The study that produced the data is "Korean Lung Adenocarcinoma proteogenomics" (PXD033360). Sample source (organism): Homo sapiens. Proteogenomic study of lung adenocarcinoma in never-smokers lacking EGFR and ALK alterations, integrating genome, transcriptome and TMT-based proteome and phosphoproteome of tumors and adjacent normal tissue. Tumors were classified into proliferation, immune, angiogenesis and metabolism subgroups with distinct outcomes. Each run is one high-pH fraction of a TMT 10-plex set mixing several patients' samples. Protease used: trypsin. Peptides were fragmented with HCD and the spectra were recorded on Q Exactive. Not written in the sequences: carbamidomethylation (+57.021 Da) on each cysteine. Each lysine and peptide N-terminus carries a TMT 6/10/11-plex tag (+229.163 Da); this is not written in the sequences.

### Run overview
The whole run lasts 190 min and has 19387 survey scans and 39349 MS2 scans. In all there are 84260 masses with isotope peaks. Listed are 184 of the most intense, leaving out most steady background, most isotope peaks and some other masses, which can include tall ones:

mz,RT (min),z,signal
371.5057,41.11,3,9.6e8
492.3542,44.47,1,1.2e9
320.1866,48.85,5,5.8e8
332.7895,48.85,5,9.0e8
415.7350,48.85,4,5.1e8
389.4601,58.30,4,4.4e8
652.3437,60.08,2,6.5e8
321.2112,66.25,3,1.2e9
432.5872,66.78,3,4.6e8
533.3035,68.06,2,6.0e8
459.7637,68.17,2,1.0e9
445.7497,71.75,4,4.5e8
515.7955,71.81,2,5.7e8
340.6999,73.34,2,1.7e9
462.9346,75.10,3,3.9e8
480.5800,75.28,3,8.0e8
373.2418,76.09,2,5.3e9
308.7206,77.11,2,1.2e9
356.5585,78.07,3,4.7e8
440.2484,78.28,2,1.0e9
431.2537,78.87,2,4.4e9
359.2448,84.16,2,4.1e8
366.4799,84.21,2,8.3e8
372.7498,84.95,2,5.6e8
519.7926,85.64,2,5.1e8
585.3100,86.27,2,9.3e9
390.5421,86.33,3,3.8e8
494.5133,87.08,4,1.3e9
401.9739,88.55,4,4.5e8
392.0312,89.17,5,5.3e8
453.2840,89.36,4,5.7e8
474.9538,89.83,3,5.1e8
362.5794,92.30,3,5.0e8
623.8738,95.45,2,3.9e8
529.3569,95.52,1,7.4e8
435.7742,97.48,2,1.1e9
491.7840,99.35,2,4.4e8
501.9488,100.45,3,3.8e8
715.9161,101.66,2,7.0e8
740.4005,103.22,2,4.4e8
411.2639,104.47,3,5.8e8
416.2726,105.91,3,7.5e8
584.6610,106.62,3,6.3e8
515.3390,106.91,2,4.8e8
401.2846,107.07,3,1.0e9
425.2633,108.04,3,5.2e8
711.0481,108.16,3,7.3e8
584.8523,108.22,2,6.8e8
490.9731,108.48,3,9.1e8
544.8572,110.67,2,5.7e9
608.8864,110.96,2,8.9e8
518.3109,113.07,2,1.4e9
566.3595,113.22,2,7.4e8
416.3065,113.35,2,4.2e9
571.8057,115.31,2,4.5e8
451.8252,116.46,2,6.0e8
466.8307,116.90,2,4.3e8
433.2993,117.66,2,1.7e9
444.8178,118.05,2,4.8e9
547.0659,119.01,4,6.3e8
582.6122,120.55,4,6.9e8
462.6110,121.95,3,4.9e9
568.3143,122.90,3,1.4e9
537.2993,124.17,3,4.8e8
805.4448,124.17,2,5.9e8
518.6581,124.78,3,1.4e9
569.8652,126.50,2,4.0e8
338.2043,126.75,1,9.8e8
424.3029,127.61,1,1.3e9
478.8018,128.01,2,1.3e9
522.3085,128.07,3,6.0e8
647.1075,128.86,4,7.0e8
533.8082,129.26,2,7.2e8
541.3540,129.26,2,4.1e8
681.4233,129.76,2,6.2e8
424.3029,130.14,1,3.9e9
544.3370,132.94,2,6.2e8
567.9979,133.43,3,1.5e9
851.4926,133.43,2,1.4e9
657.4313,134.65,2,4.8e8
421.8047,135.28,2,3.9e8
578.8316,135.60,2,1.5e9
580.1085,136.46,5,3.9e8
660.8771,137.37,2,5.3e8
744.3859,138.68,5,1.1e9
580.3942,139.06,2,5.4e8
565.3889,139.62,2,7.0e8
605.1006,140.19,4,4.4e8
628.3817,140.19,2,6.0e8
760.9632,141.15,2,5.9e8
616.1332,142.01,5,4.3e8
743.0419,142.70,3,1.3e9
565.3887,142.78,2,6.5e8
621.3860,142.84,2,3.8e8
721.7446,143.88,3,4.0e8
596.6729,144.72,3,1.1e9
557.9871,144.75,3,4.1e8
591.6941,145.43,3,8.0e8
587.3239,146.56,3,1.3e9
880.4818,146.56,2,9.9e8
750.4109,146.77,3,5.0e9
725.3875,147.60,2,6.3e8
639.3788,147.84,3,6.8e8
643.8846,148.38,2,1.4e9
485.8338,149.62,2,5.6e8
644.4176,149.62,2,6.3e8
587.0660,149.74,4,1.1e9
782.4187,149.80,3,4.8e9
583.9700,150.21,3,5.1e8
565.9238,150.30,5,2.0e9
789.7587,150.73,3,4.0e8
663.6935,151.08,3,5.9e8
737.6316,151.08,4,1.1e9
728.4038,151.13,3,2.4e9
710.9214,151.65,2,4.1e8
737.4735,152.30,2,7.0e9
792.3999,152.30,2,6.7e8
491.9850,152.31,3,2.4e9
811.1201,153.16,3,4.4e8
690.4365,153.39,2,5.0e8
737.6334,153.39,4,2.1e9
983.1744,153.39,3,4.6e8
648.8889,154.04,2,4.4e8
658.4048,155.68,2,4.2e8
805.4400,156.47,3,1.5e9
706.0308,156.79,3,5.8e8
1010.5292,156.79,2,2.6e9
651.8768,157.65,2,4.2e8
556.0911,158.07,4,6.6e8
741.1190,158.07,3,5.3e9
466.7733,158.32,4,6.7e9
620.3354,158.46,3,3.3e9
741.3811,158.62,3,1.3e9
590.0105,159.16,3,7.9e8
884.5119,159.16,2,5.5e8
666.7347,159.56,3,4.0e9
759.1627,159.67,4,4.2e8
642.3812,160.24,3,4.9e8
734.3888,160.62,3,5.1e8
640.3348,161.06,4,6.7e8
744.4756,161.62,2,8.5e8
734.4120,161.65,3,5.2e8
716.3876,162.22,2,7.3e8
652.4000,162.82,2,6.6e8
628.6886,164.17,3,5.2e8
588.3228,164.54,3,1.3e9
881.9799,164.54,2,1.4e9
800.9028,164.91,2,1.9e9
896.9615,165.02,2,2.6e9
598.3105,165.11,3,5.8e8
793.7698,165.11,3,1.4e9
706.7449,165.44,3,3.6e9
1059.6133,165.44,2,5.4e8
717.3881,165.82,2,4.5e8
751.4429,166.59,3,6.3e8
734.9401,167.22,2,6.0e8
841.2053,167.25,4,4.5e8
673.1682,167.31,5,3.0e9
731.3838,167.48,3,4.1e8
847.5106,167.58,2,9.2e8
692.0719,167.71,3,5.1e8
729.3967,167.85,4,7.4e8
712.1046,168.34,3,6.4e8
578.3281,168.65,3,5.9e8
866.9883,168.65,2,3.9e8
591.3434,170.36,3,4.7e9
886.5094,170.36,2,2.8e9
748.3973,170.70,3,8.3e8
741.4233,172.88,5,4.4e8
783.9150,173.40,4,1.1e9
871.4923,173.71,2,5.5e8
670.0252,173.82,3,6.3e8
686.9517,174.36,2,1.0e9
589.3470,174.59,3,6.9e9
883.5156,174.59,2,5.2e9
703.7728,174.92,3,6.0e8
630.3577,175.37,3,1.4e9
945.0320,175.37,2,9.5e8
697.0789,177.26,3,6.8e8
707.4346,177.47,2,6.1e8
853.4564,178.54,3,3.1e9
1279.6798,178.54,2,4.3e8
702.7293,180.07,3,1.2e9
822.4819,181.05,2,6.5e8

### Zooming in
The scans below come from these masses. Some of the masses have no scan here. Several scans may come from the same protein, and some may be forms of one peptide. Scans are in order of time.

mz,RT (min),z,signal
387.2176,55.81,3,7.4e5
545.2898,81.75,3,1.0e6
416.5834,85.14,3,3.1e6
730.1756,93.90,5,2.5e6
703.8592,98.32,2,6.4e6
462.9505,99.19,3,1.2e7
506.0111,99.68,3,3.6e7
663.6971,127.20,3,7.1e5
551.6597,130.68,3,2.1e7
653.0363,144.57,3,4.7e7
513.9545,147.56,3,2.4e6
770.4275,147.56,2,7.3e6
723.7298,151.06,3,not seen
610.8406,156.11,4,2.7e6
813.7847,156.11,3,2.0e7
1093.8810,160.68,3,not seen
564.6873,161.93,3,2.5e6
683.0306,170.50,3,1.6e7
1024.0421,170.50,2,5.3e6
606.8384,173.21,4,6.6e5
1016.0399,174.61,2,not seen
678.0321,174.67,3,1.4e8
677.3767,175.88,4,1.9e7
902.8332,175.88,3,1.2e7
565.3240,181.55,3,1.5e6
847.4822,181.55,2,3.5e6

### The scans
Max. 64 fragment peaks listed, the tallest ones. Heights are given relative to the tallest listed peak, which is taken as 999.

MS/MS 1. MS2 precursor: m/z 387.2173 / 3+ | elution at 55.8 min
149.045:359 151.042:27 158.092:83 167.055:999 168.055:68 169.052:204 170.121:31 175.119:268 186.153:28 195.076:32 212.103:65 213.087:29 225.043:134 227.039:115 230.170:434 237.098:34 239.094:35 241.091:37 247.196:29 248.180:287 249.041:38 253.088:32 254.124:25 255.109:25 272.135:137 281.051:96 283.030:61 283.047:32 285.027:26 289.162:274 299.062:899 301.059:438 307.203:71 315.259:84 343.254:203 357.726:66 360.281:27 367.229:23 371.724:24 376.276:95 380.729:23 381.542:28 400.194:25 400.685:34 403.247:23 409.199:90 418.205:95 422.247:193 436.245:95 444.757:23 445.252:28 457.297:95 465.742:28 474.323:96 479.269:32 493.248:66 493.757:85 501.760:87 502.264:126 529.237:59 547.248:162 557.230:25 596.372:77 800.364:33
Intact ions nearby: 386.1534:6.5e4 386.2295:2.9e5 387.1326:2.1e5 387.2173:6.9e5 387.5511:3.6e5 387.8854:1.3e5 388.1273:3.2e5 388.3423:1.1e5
Ranking:
#1 LNREENR	99%
From: CTTNBP2 N-terminal-like protein (CTTNBP2NL, Q9P2B4)
Fragment ions:
  230.170 tag ion
  289.162 y2
  175.119 y1
  343.254 b1
  547.248 y4
  272.135 y2-NH3
  418.205 y3
  436.245 b5++
  457.297 b2
  409.199 y6++
  315.259 a1
  158.092 y1-NH3
  596.372 b3-NH3
  307.203 b3++
  529.237 y4-H2O
  400.685 y6-NH3++
  800.364 y6-NH3
  381.542 prec-NH3+++
  400.194 y3-H2O
  371.724 b4++

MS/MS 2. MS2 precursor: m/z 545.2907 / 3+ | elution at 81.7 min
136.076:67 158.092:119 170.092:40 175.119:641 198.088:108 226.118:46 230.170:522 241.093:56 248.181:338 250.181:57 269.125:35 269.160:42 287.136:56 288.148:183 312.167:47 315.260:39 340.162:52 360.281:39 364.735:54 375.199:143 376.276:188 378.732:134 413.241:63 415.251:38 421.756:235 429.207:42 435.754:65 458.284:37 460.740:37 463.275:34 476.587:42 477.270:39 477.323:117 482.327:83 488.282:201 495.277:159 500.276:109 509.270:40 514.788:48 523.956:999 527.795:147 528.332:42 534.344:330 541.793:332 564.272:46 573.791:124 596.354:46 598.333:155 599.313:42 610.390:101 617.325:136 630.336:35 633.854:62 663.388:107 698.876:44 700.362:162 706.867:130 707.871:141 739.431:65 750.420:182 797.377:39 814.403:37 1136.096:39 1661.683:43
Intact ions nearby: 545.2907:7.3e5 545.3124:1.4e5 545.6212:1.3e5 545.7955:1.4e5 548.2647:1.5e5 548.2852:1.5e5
Ranking:
#1 LRQENM(ox)ELAER	99%
From: Alpha-taxilin (TXLNA, P40222)
Fragment ions:
  523.956 prec-CH4SO+++
  175.119 y1
  230.170 tag ion
  488.282 y4
  700.362 y6-CH4SO
  375.199 y3
  617.325 y5
  378.732 b4++
  573.791 b7++
  158.092 y1-NH3
  610.390 b3-NH3
  482.327 b2-NH3
  739.431 b4-NH3
  435.754 b5++
  250.181 b2++
  287.136 y2-NH3
  599.313 y5-H2O
  509.270 b6++
  315.260 a1
  814.403 y7-CH4SO
  630.336 b8++

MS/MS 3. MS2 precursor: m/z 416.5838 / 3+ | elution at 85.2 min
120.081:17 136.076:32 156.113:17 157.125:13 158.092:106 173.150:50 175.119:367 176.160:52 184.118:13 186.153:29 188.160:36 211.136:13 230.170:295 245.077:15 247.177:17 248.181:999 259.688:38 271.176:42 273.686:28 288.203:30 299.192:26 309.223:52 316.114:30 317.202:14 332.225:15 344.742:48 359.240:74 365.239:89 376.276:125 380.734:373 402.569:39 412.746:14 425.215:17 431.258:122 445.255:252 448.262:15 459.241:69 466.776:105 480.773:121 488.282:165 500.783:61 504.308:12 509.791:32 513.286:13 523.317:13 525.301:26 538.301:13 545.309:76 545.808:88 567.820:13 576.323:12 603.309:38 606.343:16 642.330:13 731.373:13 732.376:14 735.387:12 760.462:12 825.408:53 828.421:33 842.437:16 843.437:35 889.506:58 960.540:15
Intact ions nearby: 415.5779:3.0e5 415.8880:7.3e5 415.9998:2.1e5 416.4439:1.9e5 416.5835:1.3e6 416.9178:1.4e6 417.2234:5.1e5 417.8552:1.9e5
Ranking: unknown

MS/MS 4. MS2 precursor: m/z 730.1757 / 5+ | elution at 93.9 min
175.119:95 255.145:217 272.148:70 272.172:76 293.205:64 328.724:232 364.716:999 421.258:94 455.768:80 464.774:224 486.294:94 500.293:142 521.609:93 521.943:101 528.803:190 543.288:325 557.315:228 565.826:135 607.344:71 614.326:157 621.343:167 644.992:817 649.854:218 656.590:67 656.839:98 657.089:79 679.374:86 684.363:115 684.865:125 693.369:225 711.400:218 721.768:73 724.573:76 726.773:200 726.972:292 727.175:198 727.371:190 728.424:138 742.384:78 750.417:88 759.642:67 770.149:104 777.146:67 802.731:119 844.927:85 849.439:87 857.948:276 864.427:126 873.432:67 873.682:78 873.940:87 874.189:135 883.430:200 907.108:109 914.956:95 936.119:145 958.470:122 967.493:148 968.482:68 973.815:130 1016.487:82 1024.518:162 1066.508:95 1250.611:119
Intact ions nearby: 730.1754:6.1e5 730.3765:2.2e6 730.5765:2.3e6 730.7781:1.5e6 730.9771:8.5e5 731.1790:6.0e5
Ranking:
#1 RVQDLSAGGQGSLTDSGPERRPEGPGAQAPSSPR	99%
From: Alpha-taxilin (TXLNA, P40222)
Fragment ions:
  364.716 b4++
  644.992 y19+++
  543.288 y5
  726.972 prec-NH3^5 isotope
  857.948 b15++
  557.315 b9++
  693.369 b12++
  464.774 b6++
  649.854 b11++
  711.400 b4-NH3
  255.145 y2-NH3
  726.773 prec-NH3^5
  883.430 y27+++
  727.175 prec-NH3^5 2nd isotope
  528.803 b8++
  727.371 prec-NH3^5 3rd isotope
  621.343 b10++
  1024.518 y11
  614.326 y6
  967.493 y10
  936.119 y29+++
  500.293 b7++
  728.424 b4
  973.815 y30+++
  864.427 y26+++
  684.865 b12-H2O++ isotope
  958.470 y19-NH3++
  802.731 y24+++
  1250.611 y13
  684.363 b12-H2O++
  907.108 y28+++
  521.943 y15+++ isotope
  1066.508 y21-NH3++
  914.956 y18-NH3++
  175.119 y1
  421.258 b5++
  521.609 y15+++
  849.439 b15-NH3++
  455.768 b6-H2O++
  742.384 y7
  272.172 y2
  272.148 y5++

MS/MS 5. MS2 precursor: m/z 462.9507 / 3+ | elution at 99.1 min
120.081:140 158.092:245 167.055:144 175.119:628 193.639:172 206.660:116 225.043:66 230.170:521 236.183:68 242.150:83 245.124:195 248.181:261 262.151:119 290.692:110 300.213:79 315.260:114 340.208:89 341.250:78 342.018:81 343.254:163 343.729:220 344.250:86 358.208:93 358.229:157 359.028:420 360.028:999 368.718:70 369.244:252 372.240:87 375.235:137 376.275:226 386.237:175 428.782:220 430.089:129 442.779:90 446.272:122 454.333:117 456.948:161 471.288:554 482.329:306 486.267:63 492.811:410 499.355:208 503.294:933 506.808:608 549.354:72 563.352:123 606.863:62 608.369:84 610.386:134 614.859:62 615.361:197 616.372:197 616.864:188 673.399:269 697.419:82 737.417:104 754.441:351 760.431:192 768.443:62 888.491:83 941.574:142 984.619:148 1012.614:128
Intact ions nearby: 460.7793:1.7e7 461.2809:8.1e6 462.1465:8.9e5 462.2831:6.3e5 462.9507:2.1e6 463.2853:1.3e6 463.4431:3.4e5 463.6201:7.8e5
Ranking:
#1 RIQSGLGALSR	99%
From: Caveolae-associated protein 3 (CAVIN3, Q969G5)
Fragment ions:
  503.294 y5
  175.119 y1
  506.808 b8++
  471.288 b7++
  230.170 tag ion
  754.441 b5-NH3
  482.329 b2-NH3
  673.399 y7
  158.092 y1-NH3
  499.355 b2
  616.372 y6
  245.124 y2-NH3
  760.431 y8
  386.237 b5++
  193.639 b1++
  456.948 prec-H2O+++
  984.619 a8
  941.574 b7
  375.235 y3
  610.386 b3-NH3
  1012.614 b8
  563.352 b9++
  446.272 y4
  262.151 y2
  358.208 y3-NH3
  442.779 b6++
  242.150 internal IQ
  888.491 y9
  697.419 b4-NH3
  486.267 y5-NH3
  606.863 b10++

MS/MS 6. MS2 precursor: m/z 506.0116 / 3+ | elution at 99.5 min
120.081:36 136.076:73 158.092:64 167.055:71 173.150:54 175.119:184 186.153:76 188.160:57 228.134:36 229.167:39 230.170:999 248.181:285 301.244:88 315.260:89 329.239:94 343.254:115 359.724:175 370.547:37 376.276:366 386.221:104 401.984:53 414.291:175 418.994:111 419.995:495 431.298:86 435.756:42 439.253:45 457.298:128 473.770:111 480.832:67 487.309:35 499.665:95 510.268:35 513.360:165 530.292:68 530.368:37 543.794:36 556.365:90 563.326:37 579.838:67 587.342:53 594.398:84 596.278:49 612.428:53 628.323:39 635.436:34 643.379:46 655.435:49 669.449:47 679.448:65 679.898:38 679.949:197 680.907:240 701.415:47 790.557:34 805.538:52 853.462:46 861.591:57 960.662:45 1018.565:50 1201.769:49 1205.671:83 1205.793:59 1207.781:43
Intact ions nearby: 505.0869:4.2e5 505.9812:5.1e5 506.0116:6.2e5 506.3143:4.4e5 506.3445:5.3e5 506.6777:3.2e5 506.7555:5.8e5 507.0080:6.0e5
Ranking:
#1 VQVVAGKK	99%
From: Kininogen-1 (KNG1, P01042)
Fragment ions:
  230.170 tag ion
  376.276 y1
  457.298 b2
  329.239 b1
  556.365 b3
  301.244 a1
  431.298 y4++
  594.398 y7++
  480.832 y5++
  861.591 y4
  655.435 b4
  960.662 y5
  530.368 y6++
  790.557 y3

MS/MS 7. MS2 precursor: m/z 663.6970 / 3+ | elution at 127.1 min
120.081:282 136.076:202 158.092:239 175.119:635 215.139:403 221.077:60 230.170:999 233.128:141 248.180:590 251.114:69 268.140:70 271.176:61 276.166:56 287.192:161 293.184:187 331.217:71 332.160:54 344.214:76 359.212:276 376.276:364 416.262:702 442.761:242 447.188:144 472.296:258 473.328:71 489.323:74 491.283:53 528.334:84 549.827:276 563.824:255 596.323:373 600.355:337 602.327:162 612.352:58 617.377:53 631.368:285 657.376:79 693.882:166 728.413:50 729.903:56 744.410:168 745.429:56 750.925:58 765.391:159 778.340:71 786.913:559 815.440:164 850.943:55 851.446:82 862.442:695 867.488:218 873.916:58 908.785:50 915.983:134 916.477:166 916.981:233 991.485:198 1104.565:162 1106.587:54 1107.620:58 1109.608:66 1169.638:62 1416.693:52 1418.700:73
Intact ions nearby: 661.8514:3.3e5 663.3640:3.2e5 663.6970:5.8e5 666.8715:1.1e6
Ranking:
#1 ELQQRLEPYADQLR selected as M+1	99%
From: Apolipoprotein A-IV (APOA4, P06727)
Fragment ions:
  230.170 tag ion
  416.262 y3
  862.442 y7
  175.119 y1
  786.913 b11++
  600.355 b3
  359.212 b1
  472.296 b2
  563.824 b7++
  442.761 b5++
  158.092 y1-NH3
  867.488 b5-NH3
  136.076 imm Y
  991.485 y8
  693.882 b9++
  815.440 y13++
  602.327 y5
  1104.565 y9
  765.391 y6
  447.188 internal PYAD
  851.446 b12++ isotope
  331.217 a1
  1109.608 b7-NH3
  271.176 y2-NH3
  612.352 b8++
  850.943 b12++
  332.160 internal PYA
  728.413 b4

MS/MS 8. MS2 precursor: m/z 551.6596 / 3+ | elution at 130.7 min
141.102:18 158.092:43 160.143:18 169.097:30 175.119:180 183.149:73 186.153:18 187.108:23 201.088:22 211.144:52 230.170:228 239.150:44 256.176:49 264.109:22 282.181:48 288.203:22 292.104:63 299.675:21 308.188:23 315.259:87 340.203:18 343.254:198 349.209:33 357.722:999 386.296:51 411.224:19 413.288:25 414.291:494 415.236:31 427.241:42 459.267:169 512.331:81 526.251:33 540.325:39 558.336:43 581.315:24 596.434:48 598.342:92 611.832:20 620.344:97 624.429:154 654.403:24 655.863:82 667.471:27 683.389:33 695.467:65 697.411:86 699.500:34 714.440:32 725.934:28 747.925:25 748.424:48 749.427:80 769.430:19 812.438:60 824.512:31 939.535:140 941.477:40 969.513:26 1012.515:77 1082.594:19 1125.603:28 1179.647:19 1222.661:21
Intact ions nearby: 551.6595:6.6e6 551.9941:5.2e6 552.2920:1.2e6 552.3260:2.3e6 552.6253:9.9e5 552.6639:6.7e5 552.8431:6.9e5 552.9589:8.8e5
Ranking:
#1 LAPLAEDVRGNLR	99%
From: Apolipoprotein A-IV (APOA4, P06727)
Fragment ions:
  357.722 y6++
  414.291 b2
  230.170 tag ion
  343.254 b1
  175.119 y1
  459.267 y4
  624.429 b4
  939.535 b7
  620.344 y11++
  598.342 y5-NH3
  315.259 a1
  697.411 y6-NH3
  655.863 y12++
  1012.515 y9-NH3
  183.149 internal PL-CO
  695.467 b5
  812.438 y7-NH3
  211.144 internal PL
  386.296 a2
  256.176 internal VR
  282.181 internal APL
  596.434 a4
  158.092 y1-NH3
  427.241 internal VRGN
  941.477 y8-NH3
  349.209 y6-NH3++
  526.251 internal PLAED
  683.389 b11++
  714.440 y6
  415.236 y7++
  824.512 b6
  169.097 internal AP
  1125.603 y10-NH3
  667.471 a5
  308.188 y5++
  288.203 y2
  201.088 internal AE
  299.675 y5-NH3++
  1222.661 y11-NH3
  611.832 y11-NH3++
  411.224 internal PLAE
  141.102 internal AP-CO

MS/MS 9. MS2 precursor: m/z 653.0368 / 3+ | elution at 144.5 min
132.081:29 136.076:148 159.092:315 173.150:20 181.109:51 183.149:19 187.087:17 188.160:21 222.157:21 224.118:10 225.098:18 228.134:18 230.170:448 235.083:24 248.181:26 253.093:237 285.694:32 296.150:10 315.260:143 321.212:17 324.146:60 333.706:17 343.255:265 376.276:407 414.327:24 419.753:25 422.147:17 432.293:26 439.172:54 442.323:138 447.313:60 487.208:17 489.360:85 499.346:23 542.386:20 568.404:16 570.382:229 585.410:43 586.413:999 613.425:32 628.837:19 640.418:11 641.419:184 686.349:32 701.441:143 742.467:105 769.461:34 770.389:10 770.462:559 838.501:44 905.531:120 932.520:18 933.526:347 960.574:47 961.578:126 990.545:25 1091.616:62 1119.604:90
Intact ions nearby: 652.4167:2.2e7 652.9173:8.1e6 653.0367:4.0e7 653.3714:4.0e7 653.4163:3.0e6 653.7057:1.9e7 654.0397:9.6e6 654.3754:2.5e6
Ranking:
#1 LVQAEYWHDPIK	99%
From: Palmitoyl-protein thioesterase 1 (PPT1, P50897)
Fragment ions:
  586.413 y3
  770.462 b5
  230.170 tag ion
  376.276 y1
  933.526 b6
  159.092 imm W
  343.255 b1
  253.093 internal HD
  570.382 b3
  641.419 b4
  136.076 imm Y
  315.260 a1
  701.441 y4
  442.323 b2
  905.531 a6
  742.467 a5
  1119.604 b7
  489.360 y2
  1091.616 a7
  324.146 internal WH
  439.172 internal WHD
  838.501 y5
  613.425 a4
  686.349 b9++
  419.753 y5++
  414.327 a2
  542.386 a3
  628.837 b8++
  228.134 internal VQ
  225.098 internal HD-CO
  487.208 internal YWH
  568.404 y3-H2O
  296.150 internal WH-CO

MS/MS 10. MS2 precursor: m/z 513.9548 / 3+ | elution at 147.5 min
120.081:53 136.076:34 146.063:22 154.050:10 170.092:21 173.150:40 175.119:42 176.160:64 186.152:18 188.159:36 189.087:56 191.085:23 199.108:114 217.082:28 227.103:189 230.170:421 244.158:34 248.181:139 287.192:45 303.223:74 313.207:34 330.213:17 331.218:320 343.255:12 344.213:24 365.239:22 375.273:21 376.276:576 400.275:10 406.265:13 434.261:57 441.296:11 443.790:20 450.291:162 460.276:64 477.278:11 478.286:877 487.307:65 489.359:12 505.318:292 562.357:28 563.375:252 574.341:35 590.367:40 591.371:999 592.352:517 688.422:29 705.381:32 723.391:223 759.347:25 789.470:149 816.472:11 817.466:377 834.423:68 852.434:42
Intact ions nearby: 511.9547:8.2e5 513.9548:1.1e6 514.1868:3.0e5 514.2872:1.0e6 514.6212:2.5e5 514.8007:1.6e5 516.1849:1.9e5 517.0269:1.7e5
Ranking:
#1 TFLPEMSEK	99%
From: NADH dehydrogenase [ubiquinone] 1 alpha subcomplex subunit 10, mitochondrial (NDUFA10, O95299)
Fragment ions:
  591.371 b3
  478.286 b2
  376.276 y1
  592.352 y3
  230.170 tag ion
  817.466 b5
  331.218 b1
  505.318 y2
  563.375 a3
  723.391 y4
  227.103 internal PE
  450.291 a2
  789.470 a5
  199.108 internal PE-CO
  303.223 a1
  834.423 y5-H2O
  487.307 y2-H2O
  460.276 b2-H2O
  189.087 internal SE-CO
  120.081 imm F
  852.434 y5
  574.341 y3-H2O
  244.158 y2-H2O++
  705.381 y4-H2O
  688.422 b4
  217.082 internal SE

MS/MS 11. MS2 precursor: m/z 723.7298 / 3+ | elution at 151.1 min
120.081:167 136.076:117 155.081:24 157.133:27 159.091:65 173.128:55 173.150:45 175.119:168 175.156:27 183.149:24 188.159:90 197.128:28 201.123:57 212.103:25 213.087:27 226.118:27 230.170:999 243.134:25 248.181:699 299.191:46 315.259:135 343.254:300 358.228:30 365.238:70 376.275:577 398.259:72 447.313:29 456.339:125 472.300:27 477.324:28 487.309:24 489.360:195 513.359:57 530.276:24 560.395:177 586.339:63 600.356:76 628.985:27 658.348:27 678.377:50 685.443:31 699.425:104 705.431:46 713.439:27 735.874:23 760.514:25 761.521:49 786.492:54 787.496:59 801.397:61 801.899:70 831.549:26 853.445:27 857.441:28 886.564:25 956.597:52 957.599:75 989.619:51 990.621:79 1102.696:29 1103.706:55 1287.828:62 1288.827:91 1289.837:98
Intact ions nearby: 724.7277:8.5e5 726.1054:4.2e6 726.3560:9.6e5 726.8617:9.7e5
Ranking: unknown

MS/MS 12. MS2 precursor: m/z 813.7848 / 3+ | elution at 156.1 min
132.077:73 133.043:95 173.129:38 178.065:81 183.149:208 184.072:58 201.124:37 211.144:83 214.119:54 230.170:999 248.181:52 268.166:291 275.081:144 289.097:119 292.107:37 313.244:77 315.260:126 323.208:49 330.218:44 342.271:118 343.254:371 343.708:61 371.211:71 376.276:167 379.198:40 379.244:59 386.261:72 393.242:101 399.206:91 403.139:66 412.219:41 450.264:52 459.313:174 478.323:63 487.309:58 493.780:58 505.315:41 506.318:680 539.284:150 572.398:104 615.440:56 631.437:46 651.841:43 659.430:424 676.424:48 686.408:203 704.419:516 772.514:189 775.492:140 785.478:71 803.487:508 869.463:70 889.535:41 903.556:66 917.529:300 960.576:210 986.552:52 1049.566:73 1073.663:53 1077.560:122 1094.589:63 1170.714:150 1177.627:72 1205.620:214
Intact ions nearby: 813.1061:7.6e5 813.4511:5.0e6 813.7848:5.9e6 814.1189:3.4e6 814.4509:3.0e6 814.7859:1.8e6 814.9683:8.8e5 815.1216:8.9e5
Ranking:
#1 IYPTVNCQPLGM(ox)ISLMK	60%
#2 IYPTVNCQPLGMISLM(ox)K	30%
From: Kininogen-1 (KNG1, P01042)
Fragment ions (best match):
  230.170 tag ion
  506.318 b2
  704.419 b4
  803.487 b5
  343.254 b1
  917.529 b6
  268.166 internal PLG
  1205.620 b8
  960.576 y7-CH4SO
  686.408 b4-H2O
  376.276 y1
  1170.714 y9-CH4SO
  775.492 a5
  315.260 a1
  1077.560 b7
  133.043 imm C(cam)
  1049.566 a7
  1177.627 a8
  785.478 b5-H2O
  403.139 internal NCQ
  903.556 y6-CH4SO
  478.323 a2
  1073.663 y8-CH4SO
  676.424 a4
  412.219 internal PTVN
  889.535 a6

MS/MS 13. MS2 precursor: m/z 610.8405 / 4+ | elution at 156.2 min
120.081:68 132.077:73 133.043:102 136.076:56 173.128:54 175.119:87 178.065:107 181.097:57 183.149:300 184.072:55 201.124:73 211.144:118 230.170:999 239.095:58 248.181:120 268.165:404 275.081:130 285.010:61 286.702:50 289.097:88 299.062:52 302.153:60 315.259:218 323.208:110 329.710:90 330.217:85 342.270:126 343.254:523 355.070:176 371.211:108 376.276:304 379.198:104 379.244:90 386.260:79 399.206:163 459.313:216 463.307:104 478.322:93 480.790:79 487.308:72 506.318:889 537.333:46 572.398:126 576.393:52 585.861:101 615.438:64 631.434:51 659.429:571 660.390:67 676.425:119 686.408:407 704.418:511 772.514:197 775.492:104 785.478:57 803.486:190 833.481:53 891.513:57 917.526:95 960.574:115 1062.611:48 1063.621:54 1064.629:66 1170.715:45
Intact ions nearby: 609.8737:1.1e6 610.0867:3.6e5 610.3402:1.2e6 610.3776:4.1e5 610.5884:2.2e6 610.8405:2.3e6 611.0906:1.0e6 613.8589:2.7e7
Ranking:
#1 IYPTVNCQPLGMISLM(ox)K selected as M+1	35%
#2 IYPTVNCQPLGM(ox)ISLMK selected as M+1	20%
#3 another sequence or form	45%
From: Kininogen-1 (KNG1, P01042), if the peptide is right
Fragment ions (best match):
  230.170 tag ion
  506.318 b2
  659.429 y4-CH4SO
  343.254 b1
  704.418 b4
  686.408 b4-H2O
  268.165 internal PLG
  376.276 y1
  315.259 a1
  459.313 y2-CH4SO
  772.514 y5-CH4SO
  803.486 b5
  399.206 internal PLGM
  572.398 y3-CH4SO
  676.425 a4
  960.574 y7-CH4SO
  775.492 a5
  133.043 imm C(cam)
  917.526 b6
  478.322 a2
  302.153 internal LGM
  785.478 b5-H2O
  136.076 imm Y
  1170.715 y9-CH4SO

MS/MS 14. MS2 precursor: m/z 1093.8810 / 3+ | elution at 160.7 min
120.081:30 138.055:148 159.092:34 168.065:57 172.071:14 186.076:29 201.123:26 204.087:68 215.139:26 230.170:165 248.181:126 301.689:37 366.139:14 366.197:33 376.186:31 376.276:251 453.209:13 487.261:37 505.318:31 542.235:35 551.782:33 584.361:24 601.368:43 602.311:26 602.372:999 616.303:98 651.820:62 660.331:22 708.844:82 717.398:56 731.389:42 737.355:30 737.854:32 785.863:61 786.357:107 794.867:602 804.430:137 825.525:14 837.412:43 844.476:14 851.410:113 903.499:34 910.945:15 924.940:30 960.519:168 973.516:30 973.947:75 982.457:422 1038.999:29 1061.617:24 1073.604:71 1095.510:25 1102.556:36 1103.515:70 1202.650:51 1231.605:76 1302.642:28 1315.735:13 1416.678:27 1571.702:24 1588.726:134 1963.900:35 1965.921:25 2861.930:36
Ranking:
#1 SREEIEEEANGDIFDIEIGVSDPEK selected as M+1	99%
From: Sorting nexin-2 (SNX2, O60749)
Fragment ions:
  602.372 y3
  794.867 b12++
  982.457 b15++
  376.276 y1
  960.519 y7
  230.170 tag ion
  804.430 y5
  1588.726 b12
  851.410 b13++
  786.357 b12-NH3++
  616.303 b8++
  708.844 b10++
  1231.605 b8
  973.947 b15-NH3++
  1073.604 y8
  1103.515 b17++
  651.820 b9++
  785.863 b12-H2O++
  717.398 y4
  1202.650 y9
  731.389 b4
  301.689 y3++
  487.261 b6++
  1102.556 b7
  1963.900 b15
  903.499 y6
  366.197 b4++
  551.782 b7++
  737.854 b11++ isotope
  505.318 y2
  376.186 internal DIF
  973.516 b6
  924.940 b14++
  737.355 b11++
  120.081 imm F
  1038.999 b16++
  1302.642 b9
  1416.678 b10
  1571.702 b12-NH3
  584.361 y3-H2O
  844.476 b5
  172.071 internal NG
  1315.735 y10

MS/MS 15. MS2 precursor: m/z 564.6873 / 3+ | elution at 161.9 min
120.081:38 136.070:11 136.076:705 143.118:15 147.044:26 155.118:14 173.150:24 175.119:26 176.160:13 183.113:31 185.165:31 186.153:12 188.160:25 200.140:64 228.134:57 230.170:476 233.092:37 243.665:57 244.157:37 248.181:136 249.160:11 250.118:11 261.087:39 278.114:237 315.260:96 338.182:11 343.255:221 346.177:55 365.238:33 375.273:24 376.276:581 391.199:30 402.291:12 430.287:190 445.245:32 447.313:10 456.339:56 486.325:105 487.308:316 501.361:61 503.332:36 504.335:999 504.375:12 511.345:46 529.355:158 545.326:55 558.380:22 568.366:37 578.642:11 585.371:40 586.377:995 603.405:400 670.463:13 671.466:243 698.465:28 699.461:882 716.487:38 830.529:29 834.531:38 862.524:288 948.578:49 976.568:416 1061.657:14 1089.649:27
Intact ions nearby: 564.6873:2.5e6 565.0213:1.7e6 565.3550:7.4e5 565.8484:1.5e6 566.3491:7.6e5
Ranking:
#1 ISVGIYNLVQK	99%
From: X-ray repair cross-complementing protein 6 (XRCC6, P12956)
Fragment ions:
  504.335 y2
  586.377 b4
  699.461 b5
  136.076 imm Y
  376.276 y1
  230.170 tag ion
  976.568 b7
  603.405 y3
  487.308 y2-NH3
  862.524 b6
  671.466 a5
  278.114 internal YN
  343.255 b1
  430.287 b2
  529.355 b3
  486.325 y2-H2O
  315.260 a1
  200.140 internal NL-CO
  501.361 a3
  228.134 internal NL
  545.326 y7-NH3++
  948.578 a7
  511.345 b3-H2O
  834.531 a6
  716.487 y4
  244.157 y2-NH3++
  568.366 b4-H2O
  391.199 internal IYN
  830.529 y5
  1089.649 b8
  558.380 a4
  1061.657 a8
  402.291 a2
  250.118 internal YN-CO

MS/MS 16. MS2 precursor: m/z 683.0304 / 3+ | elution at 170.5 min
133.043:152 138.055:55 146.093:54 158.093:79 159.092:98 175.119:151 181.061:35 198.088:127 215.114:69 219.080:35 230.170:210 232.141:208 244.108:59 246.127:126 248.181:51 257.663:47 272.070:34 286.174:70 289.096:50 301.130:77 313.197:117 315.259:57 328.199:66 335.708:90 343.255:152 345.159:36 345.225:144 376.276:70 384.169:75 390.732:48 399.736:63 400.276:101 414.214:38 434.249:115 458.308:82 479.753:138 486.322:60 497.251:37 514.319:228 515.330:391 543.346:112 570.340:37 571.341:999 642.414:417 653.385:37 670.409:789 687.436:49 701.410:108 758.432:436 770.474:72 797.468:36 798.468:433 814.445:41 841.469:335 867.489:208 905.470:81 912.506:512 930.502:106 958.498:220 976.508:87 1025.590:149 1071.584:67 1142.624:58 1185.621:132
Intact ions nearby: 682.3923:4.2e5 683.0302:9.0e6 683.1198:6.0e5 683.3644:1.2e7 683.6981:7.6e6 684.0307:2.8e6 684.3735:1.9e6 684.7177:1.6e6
Ranking:
#1 LGNGVQCLAM(ox)GWGLLGR	99%
From: Neutrophil elastase (ELANE, P08246)
Fragment ions:
  571.341 b4
  670.409 b5
  912.506 y9-CH4SO
  758.432 y7
  798.468 b6
  642.414 a5
  515.330 y5
  841.469 y8-CH4SO
  514.319 b3
  958.498 b7
  230.170 tag ion
  232.141 y2
  133.043 imm C(cam)
  343.255 b1
  175.119 y1
  1025.590 y10-CH4SO
  345.225 y3
  1185.621 y11-CH4SO
  543.346 a4
  701.410 y6
  930.502 a7
  400.276 b2
  159.092 imm W
  976.508 y9
  458.308 y4
  905.470 y8
  158.093 y1-NH3
  301.130 internal GWG
  770.474 a6
  215.114 y2-NH3
  1071.584 b8
  328.199 y3-NH3
  486.322 a3
  244.108 internal GW
  1142.624 b9
  315.259 a1
  289.096 internal QC
  414.214 internal GWGL
  653.385 b5-NH3
  345.159 internal CLA
  219.080 internal AM(ox)

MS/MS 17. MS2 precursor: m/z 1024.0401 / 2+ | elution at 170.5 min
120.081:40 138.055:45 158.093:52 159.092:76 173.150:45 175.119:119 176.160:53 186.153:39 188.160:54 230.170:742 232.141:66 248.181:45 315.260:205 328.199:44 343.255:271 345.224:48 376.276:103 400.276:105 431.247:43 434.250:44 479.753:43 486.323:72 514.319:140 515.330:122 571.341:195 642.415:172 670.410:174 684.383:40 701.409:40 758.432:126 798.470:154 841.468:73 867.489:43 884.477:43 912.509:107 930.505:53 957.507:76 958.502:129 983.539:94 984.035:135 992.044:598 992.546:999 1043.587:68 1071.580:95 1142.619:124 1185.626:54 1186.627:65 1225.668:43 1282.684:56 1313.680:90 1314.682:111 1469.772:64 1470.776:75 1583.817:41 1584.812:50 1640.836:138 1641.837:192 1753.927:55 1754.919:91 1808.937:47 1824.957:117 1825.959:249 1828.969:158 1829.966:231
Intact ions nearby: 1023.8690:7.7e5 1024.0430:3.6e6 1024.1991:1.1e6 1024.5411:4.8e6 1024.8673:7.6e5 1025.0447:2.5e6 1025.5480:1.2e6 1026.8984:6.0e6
Same neutral mass as scan 16, in a different charge state and at about the same time. Recurring here: scan 16's b8, b9, y1, y2, y3, y5, y6 and y7.
Ranking:
#1 LGNGVQCLAM(ox)GWGLLGR	99%
From: Neutrophil elastase (ELANE, P08246)
Fragment ions:
  992.546 prec-CH4SO++ isotope
  230.170 tag ion
  992.044 prec-CH4SO++
  343.255 b1
  315.260 a1
  571.341 b4
  1641.837 y16-CH4SO isotope
  670.410 b5
  642.415 a5
  798.470 b6
  514.319 b3
  1640.836 y16-CH4SO
  958.502 b7
  758.432 y7
  1142.619 b9
  515.330 y5
  175.119 y1
  1314.682 y12-CH4SO isotope
  912.509 y9-CH4SO
  400.276 b2
  1071.580 b8
  1313.680 y12-CH4SO
  159.092 imm W
  1470.776 y14-CH4SO isotope
  841.468 y8-CH4SO
  486.323 a3
  1043.587 a8
  232.141 y2
  1186.627 y11-CH4SO isotope
  1469.772 y14-CH4SO
  1282.684 b11-CH4SO
  1185.626 y11-CH4SO
  930.505 a7
  158.093 y1-NH3
  1584.812 y15-CH4SO isotope
  345.224 y3
  328.199 y3-NH3
  1583.817 y15-CH4SO
  701.409 y6
  684.383 y6-NH3

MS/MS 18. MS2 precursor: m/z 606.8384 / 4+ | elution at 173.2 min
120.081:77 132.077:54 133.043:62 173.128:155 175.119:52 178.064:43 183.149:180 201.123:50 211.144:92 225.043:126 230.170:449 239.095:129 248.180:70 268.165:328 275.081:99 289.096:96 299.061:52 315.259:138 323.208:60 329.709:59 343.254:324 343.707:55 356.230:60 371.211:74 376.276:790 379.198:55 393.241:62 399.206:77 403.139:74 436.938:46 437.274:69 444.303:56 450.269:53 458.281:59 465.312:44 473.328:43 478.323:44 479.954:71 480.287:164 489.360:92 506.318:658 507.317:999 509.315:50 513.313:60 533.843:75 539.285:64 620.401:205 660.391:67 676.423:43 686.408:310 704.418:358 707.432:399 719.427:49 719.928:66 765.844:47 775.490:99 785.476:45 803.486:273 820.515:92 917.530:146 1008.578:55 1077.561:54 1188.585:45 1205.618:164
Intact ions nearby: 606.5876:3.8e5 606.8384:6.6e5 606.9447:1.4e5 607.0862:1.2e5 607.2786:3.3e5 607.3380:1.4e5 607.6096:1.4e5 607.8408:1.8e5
Ranking:
#1 IYPTVNCQPLGMISLMK selected as M+1	99%
From: Kininogen-1 (KNG1, P01042)
Fragment ions:
  507.317 y2
  376.276 y1
  506.318 b2
  230.170 tag ion
  707.432 y4
  704.418 b4
  268.165 internal PLG
  343.254 b1
  686.408 b4-H2O
  803.486 b5
  620.401 y3
  183.149 internal PL-CO
  1205.618 b8
  173.128 internal TV-CO
  917.530 b6
  315.259 a1
  275.081 internal NC
  775.490 a5
  289.096 internal CQ
  211.144 internal PL
  820.515 y5
  399.206 internal PLGM
  403.139 internal NCQ
  133.043 imm C(cam)
  1008.578 y7
  1077.561 b7
  201.123 internal TV
  785.476 b5-H2O
  1188.585 b8-NH3
  478.323 a2
  676.423 a4

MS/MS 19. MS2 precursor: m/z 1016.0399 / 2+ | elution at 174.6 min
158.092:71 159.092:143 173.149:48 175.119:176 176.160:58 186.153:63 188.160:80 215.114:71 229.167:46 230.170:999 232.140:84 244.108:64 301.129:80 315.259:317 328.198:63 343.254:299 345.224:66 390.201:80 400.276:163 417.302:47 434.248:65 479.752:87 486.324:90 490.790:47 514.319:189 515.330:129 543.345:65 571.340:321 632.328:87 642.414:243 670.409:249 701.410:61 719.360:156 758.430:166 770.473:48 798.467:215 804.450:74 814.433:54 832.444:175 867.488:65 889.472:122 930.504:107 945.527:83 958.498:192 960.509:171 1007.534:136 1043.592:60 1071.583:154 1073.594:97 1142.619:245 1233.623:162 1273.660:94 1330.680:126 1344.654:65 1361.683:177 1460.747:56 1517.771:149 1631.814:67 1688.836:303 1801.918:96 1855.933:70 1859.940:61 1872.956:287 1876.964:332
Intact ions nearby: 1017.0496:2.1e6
Against scan 17, this peptide measures about 16.00 Da lighter. The peaks in common include that scan's b8, b9, y1, y2, y3, y5, y6 and y7.
Ranking:
#1 LGNGVQCLAMGWGLLGR	90%
From: Neutrophil elastase (ELANE, P08246)
Fragment ions:
  230.170 tag ion
  571.340 b4
  315.259 a1
  1688.836 y16
  343.254 b1
  670.409 b5
  1142.619 b9
  642.414 a5
  798.467 b6
  958.498 b7
  514.319 b3
  1361.683 y12
  175.119 y1
  960.509 y9
  758.430 y7
  400.276 b2
  1233.623 y11
  1071.583 b8
  1517.771 y14
  159.092 imm W
  1007.534 prec-NH3++
  515.330 y5
  1330.680 b11
  889.472 y8
  930.504 a7
  1073.594 y10
  1273.660 b10
  486.324 a3
  232.140 y2
  301.129 internal GWG
  215.114 y2-NH3
  158.092 y1-NH3
  1631.814 y15
  345.224 y3
  1344.654 y12-NH3
  543.345 a4
  244.108 internal GW
  328.198 y3-NH3
  701.410 y6
  1043.592 a8
  1460.747 y13
  770.473 a6

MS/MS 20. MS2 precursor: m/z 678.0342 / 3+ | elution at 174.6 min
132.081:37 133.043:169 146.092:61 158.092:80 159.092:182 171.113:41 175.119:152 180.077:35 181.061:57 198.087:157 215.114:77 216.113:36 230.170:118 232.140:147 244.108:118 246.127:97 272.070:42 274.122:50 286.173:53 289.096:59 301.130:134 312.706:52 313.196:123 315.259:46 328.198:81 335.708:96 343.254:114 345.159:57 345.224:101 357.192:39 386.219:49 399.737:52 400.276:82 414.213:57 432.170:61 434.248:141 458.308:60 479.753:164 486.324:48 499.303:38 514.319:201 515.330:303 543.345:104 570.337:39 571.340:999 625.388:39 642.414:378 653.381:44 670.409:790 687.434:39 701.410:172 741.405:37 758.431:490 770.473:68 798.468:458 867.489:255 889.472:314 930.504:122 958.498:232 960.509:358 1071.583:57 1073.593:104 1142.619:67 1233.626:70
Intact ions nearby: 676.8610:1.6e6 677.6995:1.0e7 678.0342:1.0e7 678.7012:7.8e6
Ranking:
#1 LGNGVQCLAMGWGLLGR selected as M+1	99%
From: Neutrophil elastase (ELANE, P08246)
Fragment ions:
  571.340 b4
  670.409 b5
  758.431 y7
  798.468 b6
  642.414 a5
  960.509 y9
  889.472 y8
  515.330 y5
  958.498 b7
  514.319 b3
  159.092 imm W
  701.410 y6
  133.043 imm C(cam)
  175.119 y1
  232.140 y2
  301.130 internal GWG
  930.504 a7
  230.170 tag ion
  244.108 internal GW
  343.254 b1
  1073.593 y10
  543.345 a4
  345.224 y3
  246.127 internal CL-CO
  400.276 b2
  328.198 y3-NH3
  158.092 y1-NH3
  215.114 y2-NH3
  1233.626 y11
  770.473 a6
  1142.619 b9
  432.170 internal MGWG
  458.308 y4
  289.096 internal QC
  1071.583 b8
  414.213 internal GWGL
  345.159 internal CLA
  274.122 internal CL
  486.324 a3
  315.259 a1
  653.381 b5-NH3
  171.113 internal GL
  357.192 internal WGL
  741.405 y7-NH3
  216.113 internal GW-CO

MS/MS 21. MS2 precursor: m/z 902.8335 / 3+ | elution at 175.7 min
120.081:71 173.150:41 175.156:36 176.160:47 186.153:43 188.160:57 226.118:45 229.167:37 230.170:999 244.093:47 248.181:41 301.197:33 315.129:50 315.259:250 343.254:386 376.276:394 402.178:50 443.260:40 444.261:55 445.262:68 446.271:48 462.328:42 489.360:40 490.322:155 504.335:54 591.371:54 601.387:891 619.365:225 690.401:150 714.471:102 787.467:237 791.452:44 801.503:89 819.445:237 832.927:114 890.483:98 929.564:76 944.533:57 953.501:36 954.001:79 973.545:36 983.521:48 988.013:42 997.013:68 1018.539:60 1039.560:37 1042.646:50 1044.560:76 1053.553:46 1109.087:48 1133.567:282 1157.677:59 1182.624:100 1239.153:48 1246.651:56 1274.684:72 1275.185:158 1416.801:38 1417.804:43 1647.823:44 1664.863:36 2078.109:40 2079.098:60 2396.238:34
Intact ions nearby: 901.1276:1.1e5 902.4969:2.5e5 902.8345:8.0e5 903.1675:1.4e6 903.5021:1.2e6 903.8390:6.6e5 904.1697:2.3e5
Ranking:
#1 LFEAEAQDLFRDIQSLPQK	99%
From: EH domain-containing protein 4 (EHD4, Q9H223)
Fragment ions:
  230.170 tag ion
  601.387 y3
  376.276 y1
  343.254 b1
  1133.567 b8
  315.259 a1
  787.467 y11++
  819.445 b5
  619.365 b3
  490.322 b2
  690.401 b4
  832.927 b12++
  714.471 y4
  1182.624 y18++
  890.483 b6
  801.503 y5
  954.001 b14++ isotope
  929.564 y6
  1044.560 y16++
  120.081 imm F
  997.013 b15++
  1018.539 b7
  1157.677 y8
  944.533 y14++
  1246.651 b9
  591.371 a3
  504.335 y2
  1042.646 y7
  315.129 internal AQD
  1109.087 y17++
  244.093 internal QD
  1053.553 b16++
  226.118 internal PQ
  1647.823 b12-NH3
  791.452 a5
  462.328 a2
  988.013 b15-H2O++
  953.501 b14++
  1664.863 b12
  301.197 y3++

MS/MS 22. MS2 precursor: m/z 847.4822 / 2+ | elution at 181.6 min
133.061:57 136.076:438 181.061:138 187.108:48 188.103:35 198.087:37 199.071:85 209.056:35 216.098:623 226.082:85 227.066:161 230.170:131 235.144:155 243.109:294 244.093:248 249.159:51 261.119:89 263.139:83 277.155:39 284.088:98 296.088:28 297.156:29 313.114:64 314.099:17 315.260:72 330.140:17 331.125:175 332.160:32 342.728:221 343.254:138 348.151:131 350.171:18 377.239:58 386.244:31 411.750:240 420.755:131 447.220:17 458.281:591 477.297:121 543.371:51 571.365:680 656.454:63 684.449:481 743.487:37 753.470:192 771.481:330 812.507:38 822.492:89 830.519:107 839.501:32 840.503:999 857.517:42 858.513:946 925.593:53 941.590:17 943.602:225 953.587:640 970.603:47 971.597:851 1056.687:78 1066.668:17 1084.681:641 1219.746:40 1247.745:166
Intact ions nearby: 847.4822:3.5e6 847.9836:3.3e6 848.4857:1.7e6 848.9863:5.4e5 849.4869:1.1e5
Ranking:
#1 IDLLSSLIYVSQN	99%
From: Receptor-interacting serine/threonine-protein kinase 1 (RIPK1, Q13546)
Fragment ions:
  840.503 b6-H2O
  858.513 b6
  971.597 b7
  571.365 b3
  1084.681 b8
  953.587 b7-H2O
  216.098 internal SQ
  458.281 b2
  684.449 b4
  136.076 imm Y
  771.481 b5
  243.109 y2-H2O
  244.093 y2-NH3
  943.602 a7
  753.470 b5-H2O
  331.125 y3-NH3
  1247.745 b9
  235.144 internal YV-CO
  343.254 b1
  230.170 tag ion
  348.151 y3
  830.519 a6
  261.119 y2
  263.139 internal YV
  1056.687 a8
  315.260 a1
  656.454 a4
  133.061 y1
  249.159 internal IY-CO
  543.371 a3
  187.108 internal VS
  1219.746 a9
  277.155 internal IY
  198.087 internal SQ-H2O
  743.487 a5
  188.103 internal SQ-CO
  332.160 internal YVS-H2O
  350.171 internal YVS
  330.140 y3-H2O
  447.220 y4
  1066.668 b8-H2O

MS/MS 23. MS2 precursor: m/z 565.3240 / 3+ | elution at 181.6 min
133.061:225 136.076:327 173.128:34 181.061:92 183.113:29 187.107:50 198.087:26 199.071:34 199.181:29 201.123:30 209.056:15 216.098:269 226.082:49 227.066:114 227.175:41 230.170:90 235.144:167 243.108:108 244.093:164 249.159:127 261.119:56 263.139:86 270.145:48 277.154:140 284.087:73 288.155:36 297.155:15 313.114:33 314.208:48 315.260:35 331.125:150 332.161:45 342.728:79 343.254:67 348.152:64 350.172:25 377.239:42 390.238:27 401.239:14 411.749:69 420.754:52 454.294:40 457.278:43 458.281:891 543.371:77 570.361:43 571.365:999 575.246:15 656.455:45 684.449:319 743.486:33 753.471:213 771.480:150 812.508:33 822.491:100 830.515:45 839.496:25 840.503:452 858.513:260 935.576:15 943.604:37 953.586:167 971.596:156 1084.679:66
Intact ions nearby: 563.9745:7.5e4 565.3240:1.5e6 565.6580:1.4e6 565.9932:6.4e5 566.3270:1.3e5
The same neutral mass as scan 22, at another charge and at about the same time. The peaks in common include that scan's b4, b5, b6, b7, b8, y1, y2 and y3.
Ranking:
#1 IDLLSSLIYVSQN	99%
From: Receptor-interacting serine/threonine-protein kinase 1 (RIPK1, Q13546)
Fragment ions:
  571.365 b3
  458.281 b2
  840.503 b6-H2O
  136.076 imm Y
  684.449 b4
  216.098 internal SQ
  858.513 b6
  133.061 y1
  753.471 b5-H2O
  953.586 b7-H2O
  235.144 internal YV-CO
  244.093 y2-NH3
  971.596 b7
  771.480 b5
  331.125 y3-NH3
  277.154 internal IY
  249.159 internal IY-CO
  243.108 y2-H2O
  230.170 tag ion
  263.139 internal YV
  543.371 a3
  343.254 b1
  1084.679 b8
  348.152 y3
  261.119 y2
  187.107 internal VS
  270.145 internal LSS-H2O
  314.208 internal LLS
  830.515 a6
  332.161 internal YVS-H2O
  656.455 a4
  227.175 internal LL
  943.604 a7
  288.155 internal LSS
  315.260 a1
  173.128 internal LS-CO
  743.486 a5
  201.123 internal LS
  199.181 internal LL-CO
  183.113 internal LS-H2O
  390.238 internal LIY
  198.087 internal SQ-H2O
  350.172 internal YVS
  401.239 internal LLSS

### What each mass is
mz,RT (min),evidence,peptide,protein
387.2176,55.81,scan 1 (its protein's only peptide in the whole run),LNREENR,CTTNBP2NL (rests on one peptide)
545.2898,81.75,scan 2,LRQENM(ox)ELAER,TXLNA
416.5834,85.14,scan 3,unknown,-
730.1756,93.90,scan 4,RVQDLSAGGQGSLTDSGPERRPEGPGAQAPSSPR,TXLNA
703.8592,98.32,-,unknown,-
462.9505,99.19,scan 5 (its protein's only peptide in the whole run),RIQSGLGALSR,CAVIN3 (rests on one peptide)
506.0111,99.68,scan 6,VQVVAGKK,KNG1
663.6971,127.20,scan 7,ELQQRLEPYADQLR selected as M+1,APOA4
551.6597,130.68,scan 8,LAPLAEDVRGNLR,APOA4
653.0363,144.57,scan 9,LVQAEYWHDPIK,PPT1
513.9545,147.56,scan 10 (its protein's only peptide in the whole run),TFLPEMSEK,NDUFA10 (rests on one peptide)
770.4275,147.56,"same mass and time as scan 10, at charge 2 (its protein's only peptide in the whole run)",TFLPEMSEK,NDUFA10 (rests on one peptide)
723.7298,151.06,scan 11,unknown,-
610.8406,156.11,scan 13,IYPTVNCQPLGMISLM(ox)K selected as M+1 (only a guess),"KNG1, if the peptide is right"
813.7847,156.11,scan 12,IYPTVNCQPLGM(ox)ISLMK (site uncertain),KNG1
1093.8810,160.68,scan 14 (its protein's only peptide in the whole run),SREEIEEEANGDIFDIEIGVSDPEK selected as M+1,SNX2 (rests on one peptide)
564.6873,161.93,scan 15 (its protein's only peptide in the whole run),ISVGIYNLVQK,XRCC6 (rests on one peptide)
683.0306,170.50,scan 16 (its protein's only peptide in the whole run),LGNGVQCLAM(ox)GWGLLGR,ELANE (rests on one peptide)
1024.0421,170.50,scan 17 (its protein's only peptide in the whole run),LGNGVQCLAM(ox)GWGLLGR,ELANE (rests on one peptide)
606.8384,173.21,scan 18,IYPTVNCQPLGMISLMK selected as M+1,KNG1
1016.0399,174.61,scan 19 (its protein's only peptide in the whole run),LGNGVQCLAMGWGLLGR,ELANE (rests on one peptide)
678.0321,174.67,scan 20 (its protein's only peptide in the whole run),LGNGVQCLAMGWGLLGR selected as M+1,ELANE (rests on one peptide)
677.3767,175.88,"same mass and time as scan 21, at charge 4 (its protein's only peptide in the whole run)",LFEAEAQDLFRDIQSLPQK,EHD4 (rests on one peptide)
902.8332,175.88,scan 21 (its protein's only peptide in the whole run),LFEAEAQDLFRDIQSLPQK,EHD4 (rests on one peptide)
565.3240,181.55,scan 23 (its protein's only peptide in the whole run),IDLLSSLIYVSQN,RIPK1 (rests on one peptide)
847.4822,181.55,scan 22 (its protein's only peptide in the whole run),IDLLSSLIYVSQN,RIPK1 (rests on one peptide)

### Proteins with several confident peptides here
- Scans 2 and 4: 2 peptides of Alpha-taxilin (TXLNA, P40222). These scans cover residues 298-308 and 484-517 of its 546 residues.
- Scans 6, 12 and 18: 2 peptides of Kininogen-1 (KNG1, P01042). These scans cover residues 309-316 and 364-380 of its 644 residues. Scan 13 may belong here too.
- Scans 7 and 8: 2 peptides of Apolipoprotein A-IV (APOA4, P06727). These scans cover residues 130-143 and 267-279 of its 396 residues.